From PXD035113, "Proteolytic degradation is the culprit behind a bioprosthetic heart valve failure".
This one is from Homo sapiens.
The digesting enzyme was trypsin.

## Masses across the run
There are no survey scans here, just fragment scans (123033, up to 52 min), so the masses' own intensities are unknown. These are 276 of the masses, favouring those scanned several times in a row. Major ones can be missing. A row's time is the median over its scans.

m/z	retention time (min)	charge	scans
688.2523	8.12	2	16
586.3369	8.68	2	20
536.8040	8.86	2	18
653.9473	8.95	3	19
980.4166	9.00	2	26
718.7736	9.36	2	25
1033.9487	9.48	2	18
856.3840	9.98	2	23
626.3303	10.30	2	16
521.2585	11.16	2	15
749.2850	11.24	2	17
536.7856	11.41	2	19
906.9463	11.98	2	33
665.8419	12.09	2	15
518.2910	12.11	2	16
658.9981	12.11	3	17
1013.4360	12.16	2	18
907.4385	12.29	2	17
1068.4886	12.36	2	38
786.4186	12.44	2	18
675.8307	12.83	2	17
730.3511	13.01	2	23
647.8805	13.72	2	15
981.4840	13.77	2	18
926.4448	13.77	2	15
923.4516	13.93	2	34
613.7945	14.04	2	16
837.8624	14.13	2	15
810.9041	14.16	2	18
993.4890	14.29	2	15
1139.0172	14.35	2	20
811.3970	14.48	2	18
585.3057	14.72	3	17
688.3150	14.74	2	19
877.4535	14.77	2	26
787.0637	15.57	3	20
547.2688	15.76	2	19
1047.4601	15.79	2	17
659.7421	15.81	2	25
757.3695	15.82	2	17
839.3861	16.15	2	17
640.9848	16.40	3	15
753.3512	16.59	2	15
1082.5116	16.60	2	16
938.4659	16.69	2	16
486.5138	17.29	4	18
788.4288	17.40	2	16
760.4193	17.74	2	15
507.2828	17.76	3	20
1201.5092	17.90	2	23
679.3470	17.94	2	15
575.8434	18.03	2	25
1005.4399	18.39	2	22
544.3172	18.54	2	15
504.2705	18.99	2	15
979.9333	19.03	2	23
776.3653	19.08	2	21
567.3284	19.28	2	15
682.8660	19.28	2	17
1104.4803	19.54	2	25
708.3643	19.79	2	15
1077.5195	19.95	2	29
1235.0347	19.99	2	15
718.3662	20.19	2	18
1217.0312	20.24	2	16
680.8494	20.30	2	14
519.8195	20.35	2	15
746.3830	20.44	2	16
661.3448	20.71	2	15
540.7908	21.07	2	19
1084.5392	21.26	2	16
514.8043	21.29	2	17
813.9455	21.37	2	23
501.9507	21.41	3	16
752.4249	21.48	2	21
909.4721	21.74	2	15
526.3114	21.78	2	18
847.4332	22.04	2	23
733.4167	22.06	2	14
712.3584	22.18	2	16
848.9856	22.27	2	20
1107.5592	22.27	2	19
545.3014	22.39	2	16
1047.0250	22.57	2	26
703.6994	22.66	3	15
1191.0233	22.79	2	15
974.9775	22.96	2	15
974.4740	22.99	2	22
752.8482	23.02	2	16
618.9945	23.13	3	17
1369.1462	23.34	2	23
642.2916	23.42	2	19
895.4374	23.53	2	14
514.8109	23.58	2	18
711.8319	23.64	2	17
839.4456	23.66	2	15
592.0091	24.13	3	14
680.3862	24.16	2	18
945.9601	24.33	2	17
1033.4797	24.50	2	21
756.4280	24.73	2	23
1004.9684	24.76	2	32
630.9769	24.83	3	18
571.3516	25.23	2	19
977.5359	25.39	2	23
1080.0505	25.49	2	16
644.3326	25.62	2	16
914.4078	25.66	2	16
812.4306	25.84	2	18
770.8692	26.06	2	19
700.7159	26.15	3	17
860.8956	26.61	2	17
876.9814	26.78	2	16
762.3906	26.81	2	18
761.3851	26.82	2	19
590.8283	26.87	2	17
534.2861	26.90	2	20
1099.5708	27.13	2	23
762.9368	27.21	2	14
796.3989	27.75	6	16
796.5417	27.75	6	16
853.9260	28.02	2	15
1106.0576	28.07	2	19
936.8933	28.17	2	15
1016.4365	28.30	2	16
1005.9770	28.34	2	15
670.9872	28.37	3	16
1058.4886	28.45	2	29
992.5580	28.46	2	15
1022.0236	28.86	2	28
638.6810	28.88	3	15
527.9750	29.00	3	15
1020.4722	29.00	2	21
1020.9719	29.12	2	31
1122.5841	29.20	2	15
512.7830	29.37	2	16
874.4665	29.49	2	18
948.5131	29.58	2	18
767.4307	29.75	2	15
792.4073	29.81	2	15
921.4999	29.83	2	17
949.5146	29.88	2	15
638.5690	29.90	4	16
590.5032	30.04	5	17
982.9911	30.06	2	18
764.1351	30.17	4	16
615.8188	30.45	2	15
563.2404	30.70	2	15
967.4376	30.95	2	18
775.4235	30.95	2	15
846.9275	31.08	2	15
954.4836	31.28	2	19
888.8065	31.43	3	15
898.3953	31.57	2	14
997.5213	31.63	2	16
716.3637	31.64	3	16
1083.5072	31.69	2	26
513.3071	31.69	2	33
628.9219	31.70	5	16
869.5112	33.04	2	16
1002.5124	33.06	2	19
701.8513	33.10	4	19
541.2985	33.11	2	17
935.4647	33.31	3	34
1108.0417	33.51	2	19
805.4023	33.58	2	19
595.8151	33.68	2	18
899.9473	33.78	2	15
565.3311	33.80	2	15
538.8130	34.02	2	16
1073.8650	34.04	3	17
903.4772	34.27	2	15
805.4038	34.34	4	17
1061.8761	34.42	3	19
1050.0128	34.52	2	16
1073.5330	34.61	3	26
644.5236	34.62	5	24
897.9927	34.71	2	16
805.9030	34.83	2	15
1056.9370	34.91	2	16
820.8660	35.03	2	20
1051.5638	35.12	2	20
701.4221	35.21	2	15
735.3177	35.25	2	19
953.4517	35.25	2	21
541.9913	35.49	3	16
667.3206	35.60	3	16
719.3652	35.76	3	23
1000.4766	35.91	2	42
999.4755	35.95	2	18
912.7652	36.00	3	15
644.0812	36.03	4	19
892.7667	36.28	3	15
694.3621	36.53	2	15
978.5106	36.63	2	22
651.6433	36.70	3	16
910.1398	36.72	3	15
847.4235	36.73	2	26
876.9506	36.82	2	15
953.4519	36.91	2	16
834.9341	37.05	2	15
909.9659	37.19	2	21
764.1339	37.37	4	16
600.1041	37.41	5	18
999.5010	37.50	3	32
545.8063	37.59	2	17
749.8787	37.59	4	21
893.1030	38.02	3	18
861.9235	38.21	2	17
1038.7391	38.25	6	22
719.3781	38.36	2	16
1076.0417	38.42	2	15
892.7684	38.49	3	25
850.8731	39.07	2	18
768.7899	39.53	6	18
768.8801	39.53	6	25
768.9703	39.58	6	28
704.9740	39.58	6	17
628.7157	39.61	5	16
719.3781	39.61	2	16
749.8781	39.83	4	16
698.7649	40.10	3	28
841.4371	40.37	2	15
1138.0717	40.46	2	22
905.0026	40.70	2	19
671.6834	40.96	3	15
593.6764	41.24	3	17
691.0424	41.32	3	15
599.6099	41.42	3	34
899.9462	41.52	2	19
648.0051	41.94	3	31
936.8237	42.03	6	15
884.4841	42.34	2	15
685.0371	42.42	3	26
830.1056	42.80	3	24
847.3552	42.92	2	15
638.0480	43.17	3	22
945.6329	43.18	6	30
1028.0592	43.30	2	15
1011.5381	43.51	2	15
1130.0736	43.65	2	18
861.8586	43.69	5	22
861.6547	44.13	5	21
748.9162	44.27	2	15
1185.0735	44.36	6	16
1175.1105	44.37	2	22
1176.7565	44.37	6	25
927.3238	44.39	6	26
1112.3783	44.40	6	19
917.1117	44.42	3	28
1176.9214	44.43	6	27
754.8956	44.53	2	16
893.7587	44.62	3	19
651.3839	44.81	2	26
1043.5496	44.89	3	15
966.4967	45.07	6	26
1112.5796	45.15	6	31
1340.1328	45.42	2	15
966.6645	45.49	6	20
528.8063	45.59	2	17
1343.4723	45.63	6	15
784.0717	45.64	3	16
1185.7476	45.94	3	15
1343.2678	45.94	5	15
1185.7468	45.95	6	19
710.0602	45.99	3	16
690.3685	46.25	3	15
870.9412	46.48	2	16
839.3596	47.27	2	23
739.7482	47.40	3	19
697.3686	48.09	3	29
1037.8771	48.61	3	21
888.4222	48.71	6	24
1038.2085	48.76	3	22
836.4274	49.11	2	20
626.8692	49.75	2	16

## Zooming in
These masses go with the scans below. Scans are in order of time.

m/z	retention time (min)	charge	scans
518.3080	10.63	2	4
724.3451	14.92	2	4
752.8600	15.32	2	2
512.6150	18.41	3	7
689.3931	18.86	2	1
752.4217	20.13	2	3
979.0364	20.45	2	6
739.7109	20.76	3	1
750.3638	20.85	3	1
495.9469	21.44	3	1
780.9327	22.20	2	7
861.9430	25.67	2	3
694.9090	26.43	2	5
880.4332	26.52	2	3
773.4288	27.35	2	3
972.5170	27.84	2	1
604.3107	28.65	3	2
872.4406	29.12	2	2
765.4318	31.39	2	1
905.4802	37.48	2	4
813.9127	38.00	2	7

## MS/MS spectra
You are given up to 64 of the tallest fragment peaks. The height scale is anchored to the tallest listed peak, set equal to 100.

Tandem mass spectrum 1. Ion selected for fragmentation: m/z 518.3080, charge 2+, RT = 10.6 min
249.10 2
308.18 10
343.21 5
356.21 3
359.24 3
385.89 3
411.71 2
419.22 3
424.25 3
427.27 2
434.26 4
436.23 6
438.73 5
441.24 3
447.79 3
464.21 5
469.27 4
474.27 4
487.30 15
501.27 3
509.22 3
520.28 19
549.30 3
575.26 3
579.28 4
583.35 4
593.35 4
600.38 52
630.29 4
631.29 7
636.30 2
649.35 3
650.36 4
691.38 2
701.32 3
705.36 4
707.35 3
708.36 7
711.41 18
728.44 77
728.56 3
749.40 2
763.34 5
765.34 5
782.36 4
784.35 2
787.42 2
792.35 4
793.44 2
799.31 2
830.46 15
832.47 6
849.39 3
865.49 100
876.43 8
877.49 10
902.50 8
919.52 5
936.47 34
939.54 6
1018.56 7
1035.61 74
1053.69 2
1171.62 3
Annotated peaks: 728.44 y6 | 1035.61 precursor | 600.38 y5 | 711.41 y6-NH3 | 487.30 y4 | 308.18 b3 | 436.23 b4 | 919.52 y8-NH3 | 583.35 y5-NH3 | 356.21 y6-NH3²⁺ | 359.24 y3 | 441.24 internal-QLQA
Ranking: {"VAHQLQALR": "99%"}

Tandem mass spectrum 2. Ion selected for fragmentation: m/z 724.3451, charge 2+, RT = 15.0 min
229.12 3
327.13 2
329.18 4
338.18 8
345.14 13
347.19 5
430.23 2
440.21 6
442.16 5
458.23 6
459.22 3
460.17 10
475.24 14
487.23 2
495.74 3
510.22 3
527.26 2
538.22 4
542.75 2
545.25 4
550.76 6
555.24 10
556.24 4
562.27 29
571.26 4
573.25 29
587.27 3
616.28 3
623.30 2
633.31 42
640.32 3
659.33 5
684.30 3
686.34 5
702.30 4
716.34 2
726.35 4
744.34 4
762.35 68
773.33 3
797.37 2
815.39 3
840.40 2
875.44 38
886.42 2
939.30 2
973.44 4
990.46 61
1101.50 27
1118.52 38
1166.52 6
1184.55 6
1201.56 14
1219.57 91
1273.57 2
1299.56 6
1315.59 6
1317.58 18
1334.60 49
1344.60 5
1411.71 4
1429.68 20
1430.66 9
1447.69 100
Annotated peaks: 1219.57 y10 | 762.35 y6 | 990.46 y8 | 1334.60 y11 | 633.31 y5 | 875.44 y7 | 1118.52 y9 | 573.25 b5 | 562.27 y4 | 1101.50 y9-NH3 | 1317.58 y11-NH3 | 475.24 y3 | 1201.56 y10-H2O | 345.14 internal-DTQ | 555.24 b5-H2O | 460.17 internal-DTQD | 338.18 y2 | 550.76 y9-H2O²⁺ | 458.23 b4 | 440.21 b4-H2O | 686.34 b6 | 744.34 y6-H2O | 545.25 y4-NH3 | 973.44 b9 | 815.39 b7 | 229.12 b2 | 616.28 y5-NH3 | 495.74 y8²⁺ | 1273.57 b11 | 327.13 internal-DTQ-H2O | 886.42 b8 | 797.37 b7-H2O | 430.23 a4
Ranking: {"IDTQDIEASHYR": "99%"}

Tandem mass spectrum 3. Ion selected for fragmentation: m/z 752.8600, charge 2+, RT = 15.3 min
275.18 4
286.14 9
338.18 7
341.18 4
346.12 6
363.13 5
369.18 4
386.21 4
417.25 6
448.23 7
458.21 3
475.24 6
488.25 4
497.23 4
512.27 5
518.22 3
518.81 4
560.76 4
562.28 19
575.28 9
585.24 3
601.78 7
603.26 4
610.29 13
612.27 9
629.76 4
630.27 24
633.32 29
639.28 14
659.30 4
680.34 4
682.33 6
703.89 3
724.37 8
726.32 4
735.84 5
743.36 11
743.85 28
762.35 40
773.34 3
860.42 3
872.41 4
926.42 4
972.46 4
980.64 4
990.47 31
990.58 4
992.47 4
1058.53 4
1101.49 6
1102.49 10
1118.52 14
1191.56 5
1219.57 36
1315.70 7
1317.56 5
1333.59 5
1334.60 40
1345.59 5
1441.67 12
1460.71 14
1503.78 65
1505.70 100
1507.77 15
Compared with scan 2, the neutral mass is about 57.03 Da heavier. Shared peaks include that scan's y3, y4, y5, y6, y8, y9, y10 and y11. Shifted by that mass: scan 2's b2 to 286.14, b5 to 630.27, b6 to 743.36, b7 to 872.41.
Annotated peaks: 1334.60 y11 | 762.35 y6 | 1219.57 y10 | 990.47 y8 | 633.32 y5 | 743.85 precursor-H2O²⁺ | 630.27 b5 | 562.28 y4 | 1118.52 y9 | 610.29 y10²⁺ | 743.36 b6 | 612.27 b5-H2O | 286.14 b2 | 338.18 y2 | 601.78 y10-NH3²⁺ | 475.24 y3 | 1101.49 y9-NH3 | 1317.56 y11-NH3 | 369.18 b3-H2O | 872.41 b7 | 926.42 b8-NH3 | 972.46 y8-H2O | 497.23 b4-H2O | 726.32 b6-NH3 | 458.21 y3-NH3
Ranking: {"[Carbamidomethyl]-IDTQDIEASHYR": "80%", "anything else": "20%"}

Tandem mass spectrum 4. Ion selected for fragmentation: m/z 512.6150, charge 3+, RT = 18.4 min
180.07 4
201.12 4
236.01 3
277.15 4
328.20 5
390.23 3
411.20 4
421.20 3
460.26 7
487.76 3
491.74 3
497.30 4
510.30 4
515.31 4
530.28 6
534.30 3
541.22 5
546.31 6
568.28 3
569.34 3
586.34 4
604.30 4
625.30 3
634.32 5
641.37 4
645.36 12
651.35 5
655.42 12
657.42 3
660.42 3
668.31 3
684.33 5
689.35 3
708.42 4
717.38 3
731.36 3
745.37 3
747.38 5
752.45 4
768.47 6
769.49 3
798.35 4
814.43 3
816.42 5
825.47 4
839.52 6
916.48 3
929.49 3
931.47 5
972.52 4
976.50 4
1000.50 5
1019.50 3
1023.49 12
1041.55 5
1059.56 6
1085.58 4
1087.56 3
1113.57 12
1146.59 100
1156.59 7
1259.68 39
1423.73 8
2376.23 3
Annotated peaks: 1146.59 y11 | 1259.68 y12 | 768.47 y7 | 530.28 y10²⁺ | 1059.56 y10 | 839.52 y8 | 1041.55 y10-H2O | 277.15 b2 | 515.31 y5 | 497.30 y5-H2O | 201.12 y2-NH3 | 534.30 b5
Ranking: {"IYISGM[Dioxidation]APRPSLAK": "90%"}

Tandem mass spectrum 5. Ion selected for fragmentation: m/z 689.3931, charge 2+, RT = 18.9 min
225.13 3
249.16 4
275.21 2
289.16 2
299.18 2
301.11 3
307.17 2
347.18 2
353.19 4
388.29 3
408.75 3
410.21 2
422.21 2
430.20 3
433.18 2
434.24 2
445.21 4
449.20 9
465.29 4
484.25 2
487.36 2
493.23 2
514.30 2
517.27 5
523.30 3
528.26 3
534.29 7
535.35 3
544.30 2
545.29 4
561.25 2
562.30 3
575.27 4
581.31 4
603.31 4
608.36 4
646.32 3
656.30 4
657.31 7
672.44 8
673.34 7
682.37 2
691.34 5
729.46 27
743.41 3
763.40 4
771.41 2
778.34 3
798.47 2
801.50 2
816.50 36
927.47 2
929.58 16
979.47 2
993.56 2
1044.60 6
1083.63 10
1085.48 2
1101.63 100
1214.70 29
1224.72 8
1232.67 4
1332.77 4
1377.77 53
Annotated peaks: 1101.63 y11 | 1377.77 precursor | 816.50 y8 | 1214.70 y12 | 729.46 y7 | 929.58 y9 | 1083.63 y11-H2O | 449.20 b4 | 672.44 y6 | 1044.60 y10 | 249.16 a2 | 465.29 y9²⁺ | 388.29 y3 | 408.75 y8²⁺ | 275.21 y2 | 798.47 y8-H2O | 487.36 y4 | 514.30 y10-NH3²⁺
Ranking: {"YLGDLSGGQVLKK": "99%"}

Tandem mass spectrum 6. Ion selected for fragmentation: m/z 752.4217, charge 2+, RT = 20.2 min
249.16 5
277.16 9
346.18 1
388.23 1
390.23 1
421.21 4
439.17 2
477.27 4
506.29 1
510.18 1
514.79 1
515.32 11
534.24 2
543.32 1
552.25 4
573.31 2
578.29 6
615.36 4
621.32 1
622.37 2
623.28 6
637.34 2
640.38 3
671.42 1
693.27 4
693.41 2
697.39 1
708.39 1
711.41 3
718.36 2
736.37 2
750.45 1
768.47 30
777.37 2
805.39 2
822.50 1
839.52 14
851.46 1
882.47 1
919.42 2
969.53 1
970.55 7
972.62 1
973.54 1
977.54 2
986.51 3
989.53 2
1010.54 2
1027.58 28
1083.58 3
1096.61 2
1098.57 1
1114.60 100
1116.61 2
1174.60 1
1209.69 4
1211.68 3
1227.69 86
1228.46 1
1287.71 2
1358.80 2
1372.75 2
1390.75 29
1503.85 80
Against scan 4, this peptide measures about 31.99 Da lighter. The peaks in common include scan 4's b2, y5, y7 and y8. Moved by the same mass: scan 4's y10 to 1027.58, y11 to 1114.60, y12 to 1227.69.
Annotated peaks: 1114.60 y11 | 1227.69 y12 | 768.47 y7 | 1390.75 y13 | 1027.58 y10 | 839.52 y8 | 515.32 y5 | 277.16 b2 | 970.55 y9 | 249.16 a2 | 477.27 b4 | 421.21 internal-YISG | 1209.69 y12-H2O | 1010.54 y10-NH3 | 736.37 b7 | 1372.75 y13-H2O | 989.53 b9 | 1096.61 y11-H2O | 718.36 b7-H2O | 390.23 b3 | 671.42 y6 | 750.45 y7-H2O
Ranking: {"IYISGMAPRPSLAK": "99%"}

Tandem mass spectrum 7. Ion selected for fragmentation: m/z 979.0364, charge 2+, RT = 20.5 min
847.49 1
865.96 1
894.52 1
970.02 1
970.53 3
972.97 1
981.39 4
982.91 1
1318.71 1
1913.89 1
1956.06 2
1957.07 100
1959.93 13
Annotated peaks: 1957.07 precursor | 970.53 precursor-NH3²⁺ | 865.96 y16²⁺ | 847.49 b8 | 970.02 precursor-H2O²⁺ | 1318.71 b13 | 894.52 y8
Ranking: {"IIHGNQIATN[Deamidated]GVVHVIDR": "55%", "anything else": "45%"}

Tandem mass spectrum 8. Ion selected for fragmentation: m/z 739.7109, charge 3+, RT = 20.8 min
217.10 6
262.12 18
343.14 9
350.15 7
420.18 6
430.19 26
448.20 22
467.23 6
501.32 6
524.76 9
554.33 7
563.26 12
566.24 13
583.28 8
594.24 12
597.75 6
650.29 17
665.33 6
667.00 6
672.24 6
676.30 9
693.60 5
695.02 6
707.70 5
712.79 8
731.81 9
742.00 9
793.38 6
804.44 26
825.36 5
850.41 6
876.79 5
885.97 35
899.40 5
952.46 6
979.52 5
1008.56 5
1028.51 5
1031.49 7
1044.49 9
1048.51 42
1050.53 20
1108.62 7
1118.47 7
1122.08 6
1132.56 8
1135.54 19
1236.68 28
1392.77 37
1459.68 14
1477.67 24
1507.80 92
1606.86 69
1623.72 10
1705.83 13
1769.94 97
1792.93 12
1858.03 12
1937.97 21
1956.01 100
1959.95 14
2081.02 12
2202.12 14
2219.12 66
Annotated peaks: 1956.01 y16 | 1769.94 y15 | 1507.80 y13 | 1606.86 y14 | 1392.77 y12 | 1236.68 y10 | 430.19 b3-H2O | 448.20 b3 | 1937.97 y16-H2O | 262.12 b2 | 594.24 b4-NH3 | 350.15 internal-WY | 554.33 y9²⁺ | 850.41 b14-NH3²⁺ | 501.32 y4 | 825.36 b6 | 1008.56 y8
Ranking: {"FNWYVDGVEVH[Carbamidomethyl]NAKTKPR": "45%", "FNWYVDGVEVHNAK[Carbamidomethyl]TKPR": "30%", "anything else": "25%"}

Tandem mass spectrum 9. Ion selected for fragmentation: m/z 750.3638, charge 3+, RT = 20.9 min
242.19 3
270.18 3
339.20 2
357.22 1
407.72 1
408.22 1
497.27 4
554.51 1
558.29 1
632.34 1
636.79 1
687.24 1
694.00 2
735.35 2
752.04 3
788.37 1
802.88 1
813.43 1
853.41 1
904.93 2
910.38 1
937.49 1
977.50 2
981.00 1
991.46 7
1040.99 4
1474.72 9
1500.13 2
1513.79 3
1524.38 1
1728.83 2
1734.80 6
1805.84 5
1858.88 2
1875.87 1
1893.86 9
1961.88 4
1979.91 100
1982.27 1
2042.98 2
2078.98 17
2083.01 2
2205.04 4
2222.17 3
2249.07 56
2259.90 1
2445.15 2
Annotated peaks: 1979.91 y17 | 2249.07 precursor | 2078.98 y18 | 1474.72 y12 | 1734.80 y14 | 1805.84 y15 | 1961.88 y17-H2O | 497.27 b5-H2O | 242.19 a2 | 270.18 b2 | 977.50 y8 | 339.20 b3-H2O | 357.22 b3 | 636.79 b11²⁺ | 407.72 y7²⁺ | 1875.87 y16-NH3
Ranking: {"[Carbamidomethyl]-IVSSAMEPDREYHFGQAVR": "35%", "anything else": "65%"}

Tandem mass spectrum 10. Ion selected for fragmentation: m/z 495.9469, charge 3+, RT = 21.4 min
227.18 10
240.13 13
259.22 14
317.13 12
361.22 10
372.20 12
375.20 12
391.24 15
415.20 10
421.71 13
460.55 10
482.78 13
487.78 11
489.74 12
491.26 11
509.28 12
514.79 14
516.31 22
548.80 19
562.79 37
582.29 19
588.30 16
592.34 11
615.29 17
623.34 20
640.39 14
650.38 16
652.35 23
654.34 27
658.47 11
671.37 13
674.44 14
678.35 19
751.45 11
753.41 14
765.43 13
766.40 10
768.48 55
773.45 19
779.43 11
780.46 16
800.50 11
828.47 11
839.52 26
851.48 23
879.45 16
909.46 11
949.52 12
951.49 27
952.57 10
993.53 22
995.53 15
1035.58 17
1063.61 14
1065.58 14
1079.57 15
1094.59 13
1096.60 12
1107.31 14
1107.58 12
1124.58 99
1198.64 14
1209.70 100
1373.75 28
Annotated peaks: 1209.70 y12 | 768.48 y7 | 839.52 y8 | 548.80 y11²⁺ | 1079.57 y11-NH3 | 1096.60 y11 | 751.45 y7-NH3
Ranking: {"IYIS[Dehydrated]GMAPRPSLAK": "40%", "anything else": "60%"}

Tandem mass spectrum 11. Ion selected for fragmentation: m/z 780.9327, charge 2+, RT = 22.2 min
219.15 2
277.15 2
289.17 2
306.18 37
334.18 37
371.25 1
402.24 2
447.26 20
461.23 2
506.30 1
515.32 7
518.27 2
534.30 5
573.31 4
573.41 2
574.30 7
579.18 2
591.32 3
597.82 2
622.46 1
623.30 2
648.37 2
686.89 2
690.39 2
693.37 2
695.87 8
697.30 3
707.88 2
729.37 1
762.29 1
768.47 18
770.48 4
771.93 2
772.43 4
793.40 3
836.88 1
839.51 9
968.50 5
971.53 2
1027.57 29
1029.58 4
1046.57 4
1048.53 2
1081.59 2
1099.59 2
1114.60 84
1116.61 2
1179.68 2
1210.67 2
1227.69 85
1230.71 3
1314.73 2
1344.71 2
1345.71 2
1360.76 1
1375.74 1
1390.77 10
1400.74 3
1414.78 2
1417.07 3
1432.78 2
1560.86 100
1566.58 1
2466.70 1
Against scan 6, this peptide measures about 57.02 Da heavier. Shared peaks include scan 6's y5, y7, y8, y10, y11, y12 and y13. Shifted by that mass: scan 6's b2 to 334.18, b3 to 447.26, b4 to 534.30, b7 to 793.40.
Annotated peaks: 1560.86 precursor | 1227.69 y12 | 1114.60 y11 | 306.18 a2 | 334.18 b2 | 1027.57 y10 | 447.26 b3 | 768.47 y7 | 1390.77 y13 | 839.51 y8 | 695.87 y13²⁺ | 515.32 y5 | 534.30 b4 | 772.43 precursor-NH3²⁺ | 573.31 b5-H2O | 591.32 b5 | 793.40 b7 | 1210.67 y12-NH3 | 771.93 precursor-H2O²⁺ | 707.88 b13²⁺ | 506.30 a4
Ranking: {"[Carbamidomethyl]-IYISGMAPRPSLAK": "85%", "anything else": "15%"}

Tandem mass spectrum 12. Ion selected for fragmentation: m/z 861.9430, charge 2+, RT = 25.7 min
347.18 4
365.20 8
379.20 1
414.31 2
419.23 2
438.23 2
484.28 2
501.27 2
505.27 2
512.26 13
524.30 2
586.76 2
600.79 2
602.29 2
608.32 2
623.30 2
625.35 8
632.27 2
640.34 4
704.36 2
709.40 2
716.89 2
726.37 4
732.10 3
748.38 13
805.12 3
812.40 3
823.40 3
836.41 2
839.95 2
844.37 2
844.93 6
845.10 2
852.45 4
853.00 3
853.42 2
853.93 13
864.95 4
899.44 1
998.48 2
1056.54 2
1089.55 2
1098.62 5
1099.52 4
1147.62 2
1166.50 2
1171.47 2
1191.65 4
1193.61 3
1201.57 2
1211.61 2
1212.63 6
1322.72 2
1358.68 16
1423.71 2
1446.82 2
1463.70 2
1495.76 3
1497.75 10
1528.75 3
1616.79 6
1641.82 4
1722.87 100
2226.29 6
Annotated peaks: 1722.87 precursor | 1358.68 y11 | 748.38 y12²⁺ | 512.26 b4 | 365.20 b3 | 625.35 b5 | 347.18 b3-H2O | 1193.61 y10-H2O | 1495.76 y12 | 608.32 b5-NH3 | 1463.70 b12 | 1211.61 y10 | 853.42 precursor-NH3²⁺
Ranking: {"NLHFLTTQEDYTLK": "90%"}

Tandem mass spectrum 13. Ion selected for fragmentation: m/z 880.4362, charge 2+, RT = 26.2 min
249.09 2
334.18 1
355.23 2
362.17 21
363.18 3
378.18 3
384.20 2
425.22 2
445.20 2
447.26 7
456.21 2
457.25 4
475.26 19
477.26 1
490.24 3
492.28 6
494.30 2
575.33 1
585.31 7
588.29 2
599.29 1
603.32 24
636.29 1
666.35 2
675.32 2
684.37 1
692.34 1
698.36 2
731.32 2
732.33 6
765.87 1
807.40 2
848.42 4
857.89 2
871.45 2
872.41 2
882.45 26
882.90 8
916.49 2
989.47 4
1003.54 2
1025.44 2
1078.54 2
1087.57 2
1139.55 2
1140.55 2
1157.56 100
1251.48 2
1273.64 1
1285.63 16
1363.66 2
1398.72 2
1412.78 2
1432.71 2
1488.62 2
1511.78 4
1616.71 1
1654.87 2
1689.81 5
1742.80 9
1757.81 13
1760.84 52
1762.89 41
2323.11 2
Annotated peaks: 1157.56 y11 | 603.32 b5 | 362.17 b3 | 475.26 b4 | 1285.63 y12 | 447.26 a4 | 585.31 b5-H2O | 732.33 y6 | 989.47 y9 | 1511.78 y14 | 457.25 b4-H2O | 1398.72 y13 | 355.23 internal-LLQ | 249.09 b2 | 425.22 y3 | 1140.55 y11-NH3 | 675.32 y5 | 1139.55 y11-H2O | 575.33 a5 | 334.18 a3
Ranking: {"TM[Oxidation]LLQPAGSLGSYSYR": "99%"}

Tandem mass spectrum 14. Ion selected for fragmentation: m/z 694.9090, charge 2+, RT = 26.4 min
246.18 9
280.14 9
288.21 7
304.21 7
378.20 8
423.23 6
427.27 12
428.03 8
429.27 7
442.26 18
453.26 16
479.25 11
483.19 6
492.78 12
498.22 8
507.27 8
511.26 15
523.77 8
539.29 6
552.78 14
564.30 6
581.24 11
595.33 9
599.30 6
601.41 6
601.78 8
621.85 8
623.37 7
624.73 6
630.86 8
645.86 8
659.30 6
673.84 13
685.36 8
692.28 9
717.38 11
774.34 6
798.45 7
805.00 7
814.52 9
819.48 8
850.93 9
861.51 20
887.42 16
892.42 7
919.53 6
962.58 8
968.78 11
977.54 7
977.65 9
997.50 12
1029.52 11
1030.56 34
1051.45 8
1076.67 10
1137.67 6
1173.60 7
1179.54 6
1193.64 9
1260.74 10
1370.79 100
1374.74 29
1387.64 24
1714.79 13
Annotated peaks: 1030.56 b8 | 861.51 y7 | 442.26 b7-H2O²⁺ | 427.27 b3 | 246.18 y2 | 507.27 b8-NH3²⁺ | 621.85 b10²⁺
Ranking: {"[Carbamidomethyl]-QKLTPLYELVK": "50%", "QK[Carbamidomethyl]LTPLYELVK": "10%", "anything else": "40%"}

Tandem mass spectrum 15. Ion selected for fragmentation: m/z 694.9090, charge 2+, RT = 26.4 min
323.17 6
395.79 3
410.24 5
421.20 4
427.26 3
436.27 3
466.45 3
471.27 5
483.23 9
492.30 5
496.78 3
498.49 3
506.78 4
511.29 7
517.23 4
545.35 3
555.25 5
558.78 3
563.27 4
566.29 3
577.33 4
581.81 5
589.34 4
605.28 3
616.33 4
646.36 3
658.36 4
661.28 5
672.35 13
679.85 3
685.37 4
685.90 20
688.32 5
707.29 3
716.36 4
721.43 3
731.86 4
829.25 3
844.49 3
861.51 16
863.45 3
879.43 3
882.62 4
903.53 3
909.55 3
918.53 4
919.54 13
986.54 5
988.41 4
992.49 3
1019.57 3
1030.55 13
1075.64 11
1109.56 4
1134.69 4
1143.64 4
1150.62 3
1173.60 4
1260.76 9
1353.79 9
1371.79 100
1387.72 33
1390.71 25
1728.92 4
Annotated peaks: 685.90 precursor-H2O²⁺ | 861.51 y7 | 1030.55 b8 | 1075.64 y9 | 511.29 b4-NH3 | 471.27 y4-NH3 | 410.24 b3-NH3 | 1143.64 b9 | 506.78 b8-H2O²⁺ | 427.26 b3 | 844.49 y7-NH3 | 721.43 b6-NH3
Ranking: {"[Carbamidomethyl]-QKLTPLYELVK": "45%", "QK[Carbamidomethyl]LTPLYELVK": "45%"}

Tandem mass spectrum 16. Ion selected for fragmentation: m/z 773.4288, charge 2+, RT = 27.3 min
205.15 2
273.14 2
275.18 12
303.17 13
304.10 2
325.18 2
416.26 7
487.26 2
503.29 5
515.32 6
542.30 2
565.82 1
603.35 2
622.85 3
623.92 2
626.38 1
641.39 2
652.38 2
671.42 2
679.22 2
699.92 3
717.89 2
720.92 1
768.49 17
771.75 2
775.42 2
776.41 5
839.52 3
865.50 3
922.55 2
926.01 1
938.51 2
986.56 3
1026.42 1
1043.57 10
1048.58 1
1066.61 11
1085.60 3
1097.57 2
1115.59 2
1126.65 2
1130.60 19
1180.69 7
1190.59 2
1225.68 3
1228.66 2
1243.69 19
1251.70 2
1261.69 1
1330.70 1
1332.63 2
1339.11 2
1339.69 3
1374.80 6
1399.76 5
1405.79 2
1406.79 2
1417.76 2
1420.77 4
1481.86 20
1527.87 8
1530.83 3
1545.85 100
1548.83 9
Relative to scan 6, this peptide measures about 42.01 Da heavier. Recurring here: that scan's y5, y6 and y8.
Annotated peaks: 1545.85 precursor | 1130.60 y11 | 1243.69 y12 | 303.17 b2 | 275.18 a2 | 1043.57 y10 | 416.26 b3 | 515.32 y5 | 503.29 b4 | 1399.76 b13 | 986.56 y9 | 839.52 y8 | 1225.68 y12-H2O | 671.42 y6 | 922.55 y9-CH4SO | 542.30 b5-H2O
Ranking: {"[Delta:H(2)C(2)]-IYISGM[Oxidation]APRPSLAK": "80%", "anything else": "20%"}

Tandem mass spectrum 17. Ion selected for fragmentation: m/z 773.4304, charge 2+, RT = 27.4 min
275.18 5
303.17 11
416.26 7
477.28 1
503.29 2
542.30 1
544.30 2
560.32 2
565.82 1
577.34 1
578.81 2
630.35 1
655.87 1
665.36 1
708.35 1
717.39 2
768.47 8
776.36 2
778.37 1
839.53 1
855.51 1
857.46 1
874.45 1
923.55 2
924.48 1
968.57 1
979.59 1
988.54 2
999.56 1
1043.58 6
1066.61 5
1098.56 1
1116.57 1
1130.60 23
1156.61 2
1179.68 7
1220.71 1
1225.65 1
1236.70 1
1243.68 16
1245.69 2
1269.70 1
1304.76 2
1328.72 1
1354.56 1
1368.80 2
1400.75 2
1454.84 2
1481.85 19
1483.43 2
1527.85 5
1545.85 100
Annotated peaks: 1545.85 precursor | 1130.60 y11 | 1243.68 y12 | 303.17 b2 | 768.47 y7 | 416.26 b3 | 1043.58 y10 | 1066.61 y11-CH4SO | 275.18 a2 | 503.29 b4 | 560.32 b5 | 839.53 y8 | 778.37 b7 | 1328.72 b12 | 542.30 b5-H2O | 565.82 y11²⁺ | 1225.65 y12-H2O
Ranking: {"[Delta:H(2)C(2)]-IYISGM[Oxidation]APRPSLAK": "35%", "anything else": "65%"}

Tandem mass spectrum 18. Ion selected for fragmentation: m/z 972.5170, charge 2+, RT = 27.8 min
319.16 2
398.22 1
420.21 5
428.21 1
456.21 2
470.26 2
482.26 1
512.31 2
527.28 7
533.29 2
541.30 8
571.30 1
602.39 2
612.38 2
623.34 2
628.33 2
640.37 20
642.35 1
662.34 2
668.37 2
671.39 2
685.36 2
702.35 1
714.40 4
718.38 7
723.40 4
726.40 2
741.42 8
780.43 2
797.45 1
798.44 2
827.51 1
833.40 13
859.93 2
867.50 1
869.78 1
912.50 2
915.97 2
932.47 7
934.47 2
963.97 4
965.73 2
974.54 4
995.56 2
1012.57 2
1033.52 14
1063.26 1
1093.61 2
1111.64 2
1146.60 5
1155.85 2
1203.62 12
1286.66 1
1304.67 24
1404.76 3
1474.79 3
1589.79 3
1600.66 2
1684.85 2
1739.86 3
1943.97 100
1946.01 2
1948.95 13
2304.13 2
Annotated peaks: 1304.67 y13 | 640.37 b6 | 1033.52 y10 | 833.40 y8 | 1203.62 y12 | 741.42 b7 | 541.30 b5 | 932.47 y9 | 718.38 y7 | 1146.60 y11 | 420.21 y4 | 723.40 b7-H2O | 1589.79 y16 | 1474.79 y15 | 1012.57 b10 | 533.29 y5 | 798.44 b8 | 1111.64 b11 | 470.26 b4 | 623.34 b6-NH3 | 319.16 y3 | 780.43 b8-H2O | 995.56 b10-NH3 | 612.38 a6 | 1093.61 b11-H2O | 915.97 y18²⁺ | 428.21 internal-IQDA | 1286.66 y13-H2O
Ranking: {"LIQDAVTGLTVN[Deamidated]GQITGDK": "98%"}

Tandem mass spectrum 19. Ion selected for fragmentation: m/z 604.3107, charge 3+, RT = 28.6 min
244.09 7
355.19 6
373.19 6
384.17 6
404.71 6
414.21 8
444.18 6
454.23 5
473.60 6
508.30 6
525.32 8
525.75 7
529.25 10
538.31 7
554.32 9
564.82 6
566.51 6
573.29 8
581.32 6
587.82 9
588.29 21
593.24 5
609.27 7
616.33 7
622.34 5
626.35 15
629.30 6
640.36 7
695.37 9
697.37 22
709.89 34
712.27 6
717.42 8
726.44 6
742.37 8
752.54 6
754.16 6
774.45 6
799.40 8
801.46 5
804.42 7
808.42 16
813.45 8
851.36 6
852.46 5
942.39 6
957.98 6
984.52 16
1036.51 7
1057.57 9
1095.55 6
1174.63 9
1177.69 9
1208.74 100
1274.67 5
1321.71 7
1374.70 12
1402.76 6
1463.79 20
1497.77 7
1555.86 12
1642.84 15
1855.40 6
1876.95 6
Annotated peaks: 808.42 y8-H2O | 984.52 y10 | 626.35 y6 | 525.32 y5 | 244.09 b2 | 404.71 y8-H2O²⁺
Ranking: {"DQASQLLAGTEATLGHAK": "60%", "anything else": "40%"}

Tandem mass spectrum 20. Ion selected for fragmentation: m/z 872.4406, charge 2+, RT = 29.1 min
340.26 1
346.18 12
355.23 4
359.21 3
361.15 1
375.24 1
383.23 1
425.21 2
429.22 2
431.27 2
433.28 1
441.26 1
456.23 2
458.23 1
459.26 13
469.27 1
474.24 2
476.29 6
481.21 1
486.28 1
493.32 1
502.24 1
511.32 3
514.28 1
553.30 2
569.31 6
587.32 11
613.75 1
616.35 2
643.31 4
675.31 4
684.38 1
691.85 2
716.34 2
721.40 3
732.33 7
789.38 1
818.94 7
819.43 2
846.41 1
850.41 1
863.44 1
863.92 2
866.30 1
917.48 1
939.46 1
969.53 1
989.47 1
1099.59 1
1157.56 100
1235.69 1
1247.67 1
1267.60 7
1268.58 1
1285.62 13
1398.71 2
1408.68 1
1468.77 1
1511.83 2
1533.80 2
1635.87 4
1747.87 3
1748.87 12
Relative to scan 13, this peptide measures about 15.99 Da lighter. The peaks in common include that scan's y3, y5, y6, y9, y11, y12 and y13. Moved by the same mass: that scan's b3 to 346.18, b4 to 459.26, b5 to 587.32.
Annotated peaks: 1157.56 y11 | 1285.62 y12 | 459.26 b4 | 346.18 b3 | 587.32 b5 | 1267.60 y12-H2O | 732.33 y6 | 569.31 b5-H2O | 643.31 y12²⁺ | 355.23 internal-LLQ | 675.31 y5 | 863.92 precursor-NH3²⁺ | 431.27 a4 | 1398.71 y13 | 425.21 y3 | 989.47 y9 | 684.38 b6 | 863.44 precursor-H2O²⁺ | 486.28 internal-MLLQ | 441.26 b4-H2O | 1268.58 y12-NH3
Ranking: {"TMLLQPAGSLGSYSYR": "99%"}

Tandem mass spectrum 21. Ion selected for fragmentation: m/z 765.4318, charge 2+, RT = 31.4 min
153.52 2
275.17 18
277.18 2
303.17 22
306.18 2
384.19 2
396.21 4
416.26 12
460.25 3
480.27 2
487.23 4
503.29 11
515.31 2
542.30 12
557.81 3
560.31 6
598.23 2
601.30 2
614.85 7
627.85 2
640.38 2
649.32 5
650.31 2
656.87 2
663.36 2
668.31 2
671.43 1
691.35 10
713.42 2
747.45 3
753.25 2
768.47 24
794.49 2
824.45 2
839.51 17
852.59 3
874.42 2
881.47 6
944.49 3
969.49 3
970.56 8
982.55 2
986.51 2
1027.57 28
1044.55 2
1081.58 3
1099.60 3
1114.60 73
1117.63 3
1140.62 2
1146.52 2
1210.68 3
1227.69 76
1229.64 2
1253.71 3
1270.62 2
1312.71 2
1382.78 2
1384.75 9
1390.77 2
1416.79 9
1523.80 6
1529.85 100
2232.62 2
Against scan 6, this peptide measures about 26.02 Da heavier. Recurring here: that scan's y6, y7, y8, y9, y10, y11, y12 and y13. Shifted by that mass: that scan's b2 to 303.17, b3 to 416.26, b4 to 503.29.
Annotated peaks: 1529.85 precursor | 1227.69 y12 | 1114.60 y11 | 1027.57 y10 | 768.47 y7 | 303.17 b2 | 275.17 a2 | 839.51 y8 | 416.26 b3 | 542.30 b5-H2O | 503.29 b4 | 691.35 b6 | 970.56 y9 | 560.31 b5 | 1210.68 y12-NH3 | 557.81 y11²⁺ | 1390.77 y13 | 1312.71 b12 | 656.87 b12²⁺ | 515.31 y5 | 671.43 y6
Ranking: {"[Delta:H(2)C(2)]-IYISGMAPRPSLAK": "85%", "anything else": "15%"}

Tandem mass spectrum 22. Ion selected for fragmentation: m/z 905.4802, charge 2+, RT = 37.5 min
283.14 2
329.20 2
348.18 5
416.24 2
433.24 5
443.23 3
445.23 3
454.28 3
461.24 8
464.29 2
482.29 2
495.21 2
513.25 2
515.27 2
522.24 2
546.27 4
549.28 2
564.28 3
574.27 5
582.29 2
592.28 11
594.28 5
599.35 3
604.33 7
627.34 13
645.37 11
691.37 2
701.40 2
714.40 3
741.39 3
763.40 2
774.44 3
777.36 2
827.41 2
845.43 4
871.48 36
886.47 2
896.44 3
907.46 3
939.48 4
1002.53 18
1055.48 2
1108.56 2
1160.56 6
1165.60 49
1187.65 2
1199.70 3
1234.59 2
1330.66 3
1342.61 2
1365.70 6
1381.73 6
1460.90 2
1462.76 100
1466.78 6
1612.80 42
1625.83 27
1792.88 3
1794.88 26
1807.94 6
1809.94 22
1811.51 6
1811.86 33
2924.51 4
Annotated peaks: 1462.76 y14 | 1165.60 y11 | 871.48 y9 | 1625.83 y15 | 1809.94 precursor | 1002.53 y10 | 627.34 b6-H2O | 592.28 internal-PSIYM | 645.37 b6 | 604.33 y6 | 1365.70 y13 | 774.44 y8
Ranking: {"ALYPSIYMPAVLEGTGK": "99%"}

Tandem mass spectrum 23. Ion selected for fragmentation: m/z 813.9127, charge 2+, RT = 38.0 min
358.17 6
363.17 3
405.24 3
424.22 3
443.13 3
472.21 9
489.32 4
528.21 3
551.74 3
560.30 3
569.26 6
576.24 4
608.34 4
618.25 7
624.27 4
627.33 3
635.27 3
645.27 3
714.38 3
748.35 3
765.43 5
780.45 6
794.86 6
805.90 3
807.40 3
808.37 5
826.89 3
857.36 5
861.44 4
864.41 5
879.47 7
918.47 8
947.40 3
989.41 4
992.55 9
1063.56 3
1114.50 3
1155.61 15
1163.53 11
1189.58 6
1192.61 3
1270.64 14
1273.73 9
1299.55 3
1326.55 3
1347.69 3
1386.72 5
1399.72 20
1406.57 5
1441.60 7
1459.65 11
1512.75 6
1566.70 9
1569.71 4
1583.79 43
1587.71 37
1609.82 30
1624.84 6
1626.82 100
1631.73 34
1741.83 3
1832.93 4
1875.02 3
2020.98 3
Annotated peaks: 1626.82 precursor | 1155.61 y9 | 1270.64 y10 | 992.55 y8 | 472.21 b4 | 879.47 y7 | 1512.75 y12 | 765.43 y6 | 489.32 y4 | 861.44 y7-H2O | 635.27 b5 | 748.35 b6
Ranking: {"[Carbamyl]-AIEDYINEFSVRK": "35%", "anything else": "65%"}

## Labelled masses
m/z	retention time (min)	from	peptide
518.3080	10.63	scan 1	VAHQLQALR
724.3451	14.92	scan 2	IDTQDIEASHYR
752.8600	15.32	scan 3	[Carbamidomethyl]-IDTQDIEASHYR (uncertain)
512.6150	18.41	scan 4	IYISGM[Dioxidation]APRPSLAK
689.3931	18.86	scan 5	YLGDLSGGQVLKK
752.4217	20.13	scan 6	IYISGMAPRPSLAK
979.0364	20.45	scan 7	IIHGNQIATN[Deamidated]GVVHVIDR (uncertain)
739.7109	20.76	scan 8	FNWYVDGVEVH[Carbamidomethyl]NAKTKPR (only a guess)
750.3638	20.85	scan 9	[Carbamidomethyl]-IVSSAMEPDREYHFGQAVR (only a guess)
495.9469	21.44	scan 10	IYIS[Dehydrated]GMAPRPSLAK (only a guess)
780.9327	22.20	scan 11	[Carbamidomethyl]-IYISGMAPRPSLAK
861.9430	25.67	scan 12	NLHFLTTQEDYTLK
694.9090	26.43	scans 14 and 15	[Carbamidomethyl]-QKLTPLYELVK (uncertain)
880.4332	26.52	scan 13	TM[Oxidation]LLQPAGSLGSYSYR
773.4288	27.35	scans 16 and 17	[Delta:H(2)C(2)]-IYISGM[Oxidation]APRPSLAK (uncertain)
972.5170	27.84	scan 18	LIQDAVTGLTVN[Deamidated]GQITGDK
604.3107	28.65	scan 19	DQASQLLAGTEATLGHAK (uncertain)
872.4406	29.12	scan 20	TMLLQPAGSLGSYSYR
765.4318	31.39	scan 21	[Delta:H(2)C(2)]-IYISGMAPRPSLAK
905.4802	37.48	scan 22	ALYPSIYMPAVLEGTGK
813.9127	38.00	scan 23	[Carbamyl]-AIEDYINEFSVRK (only a guess)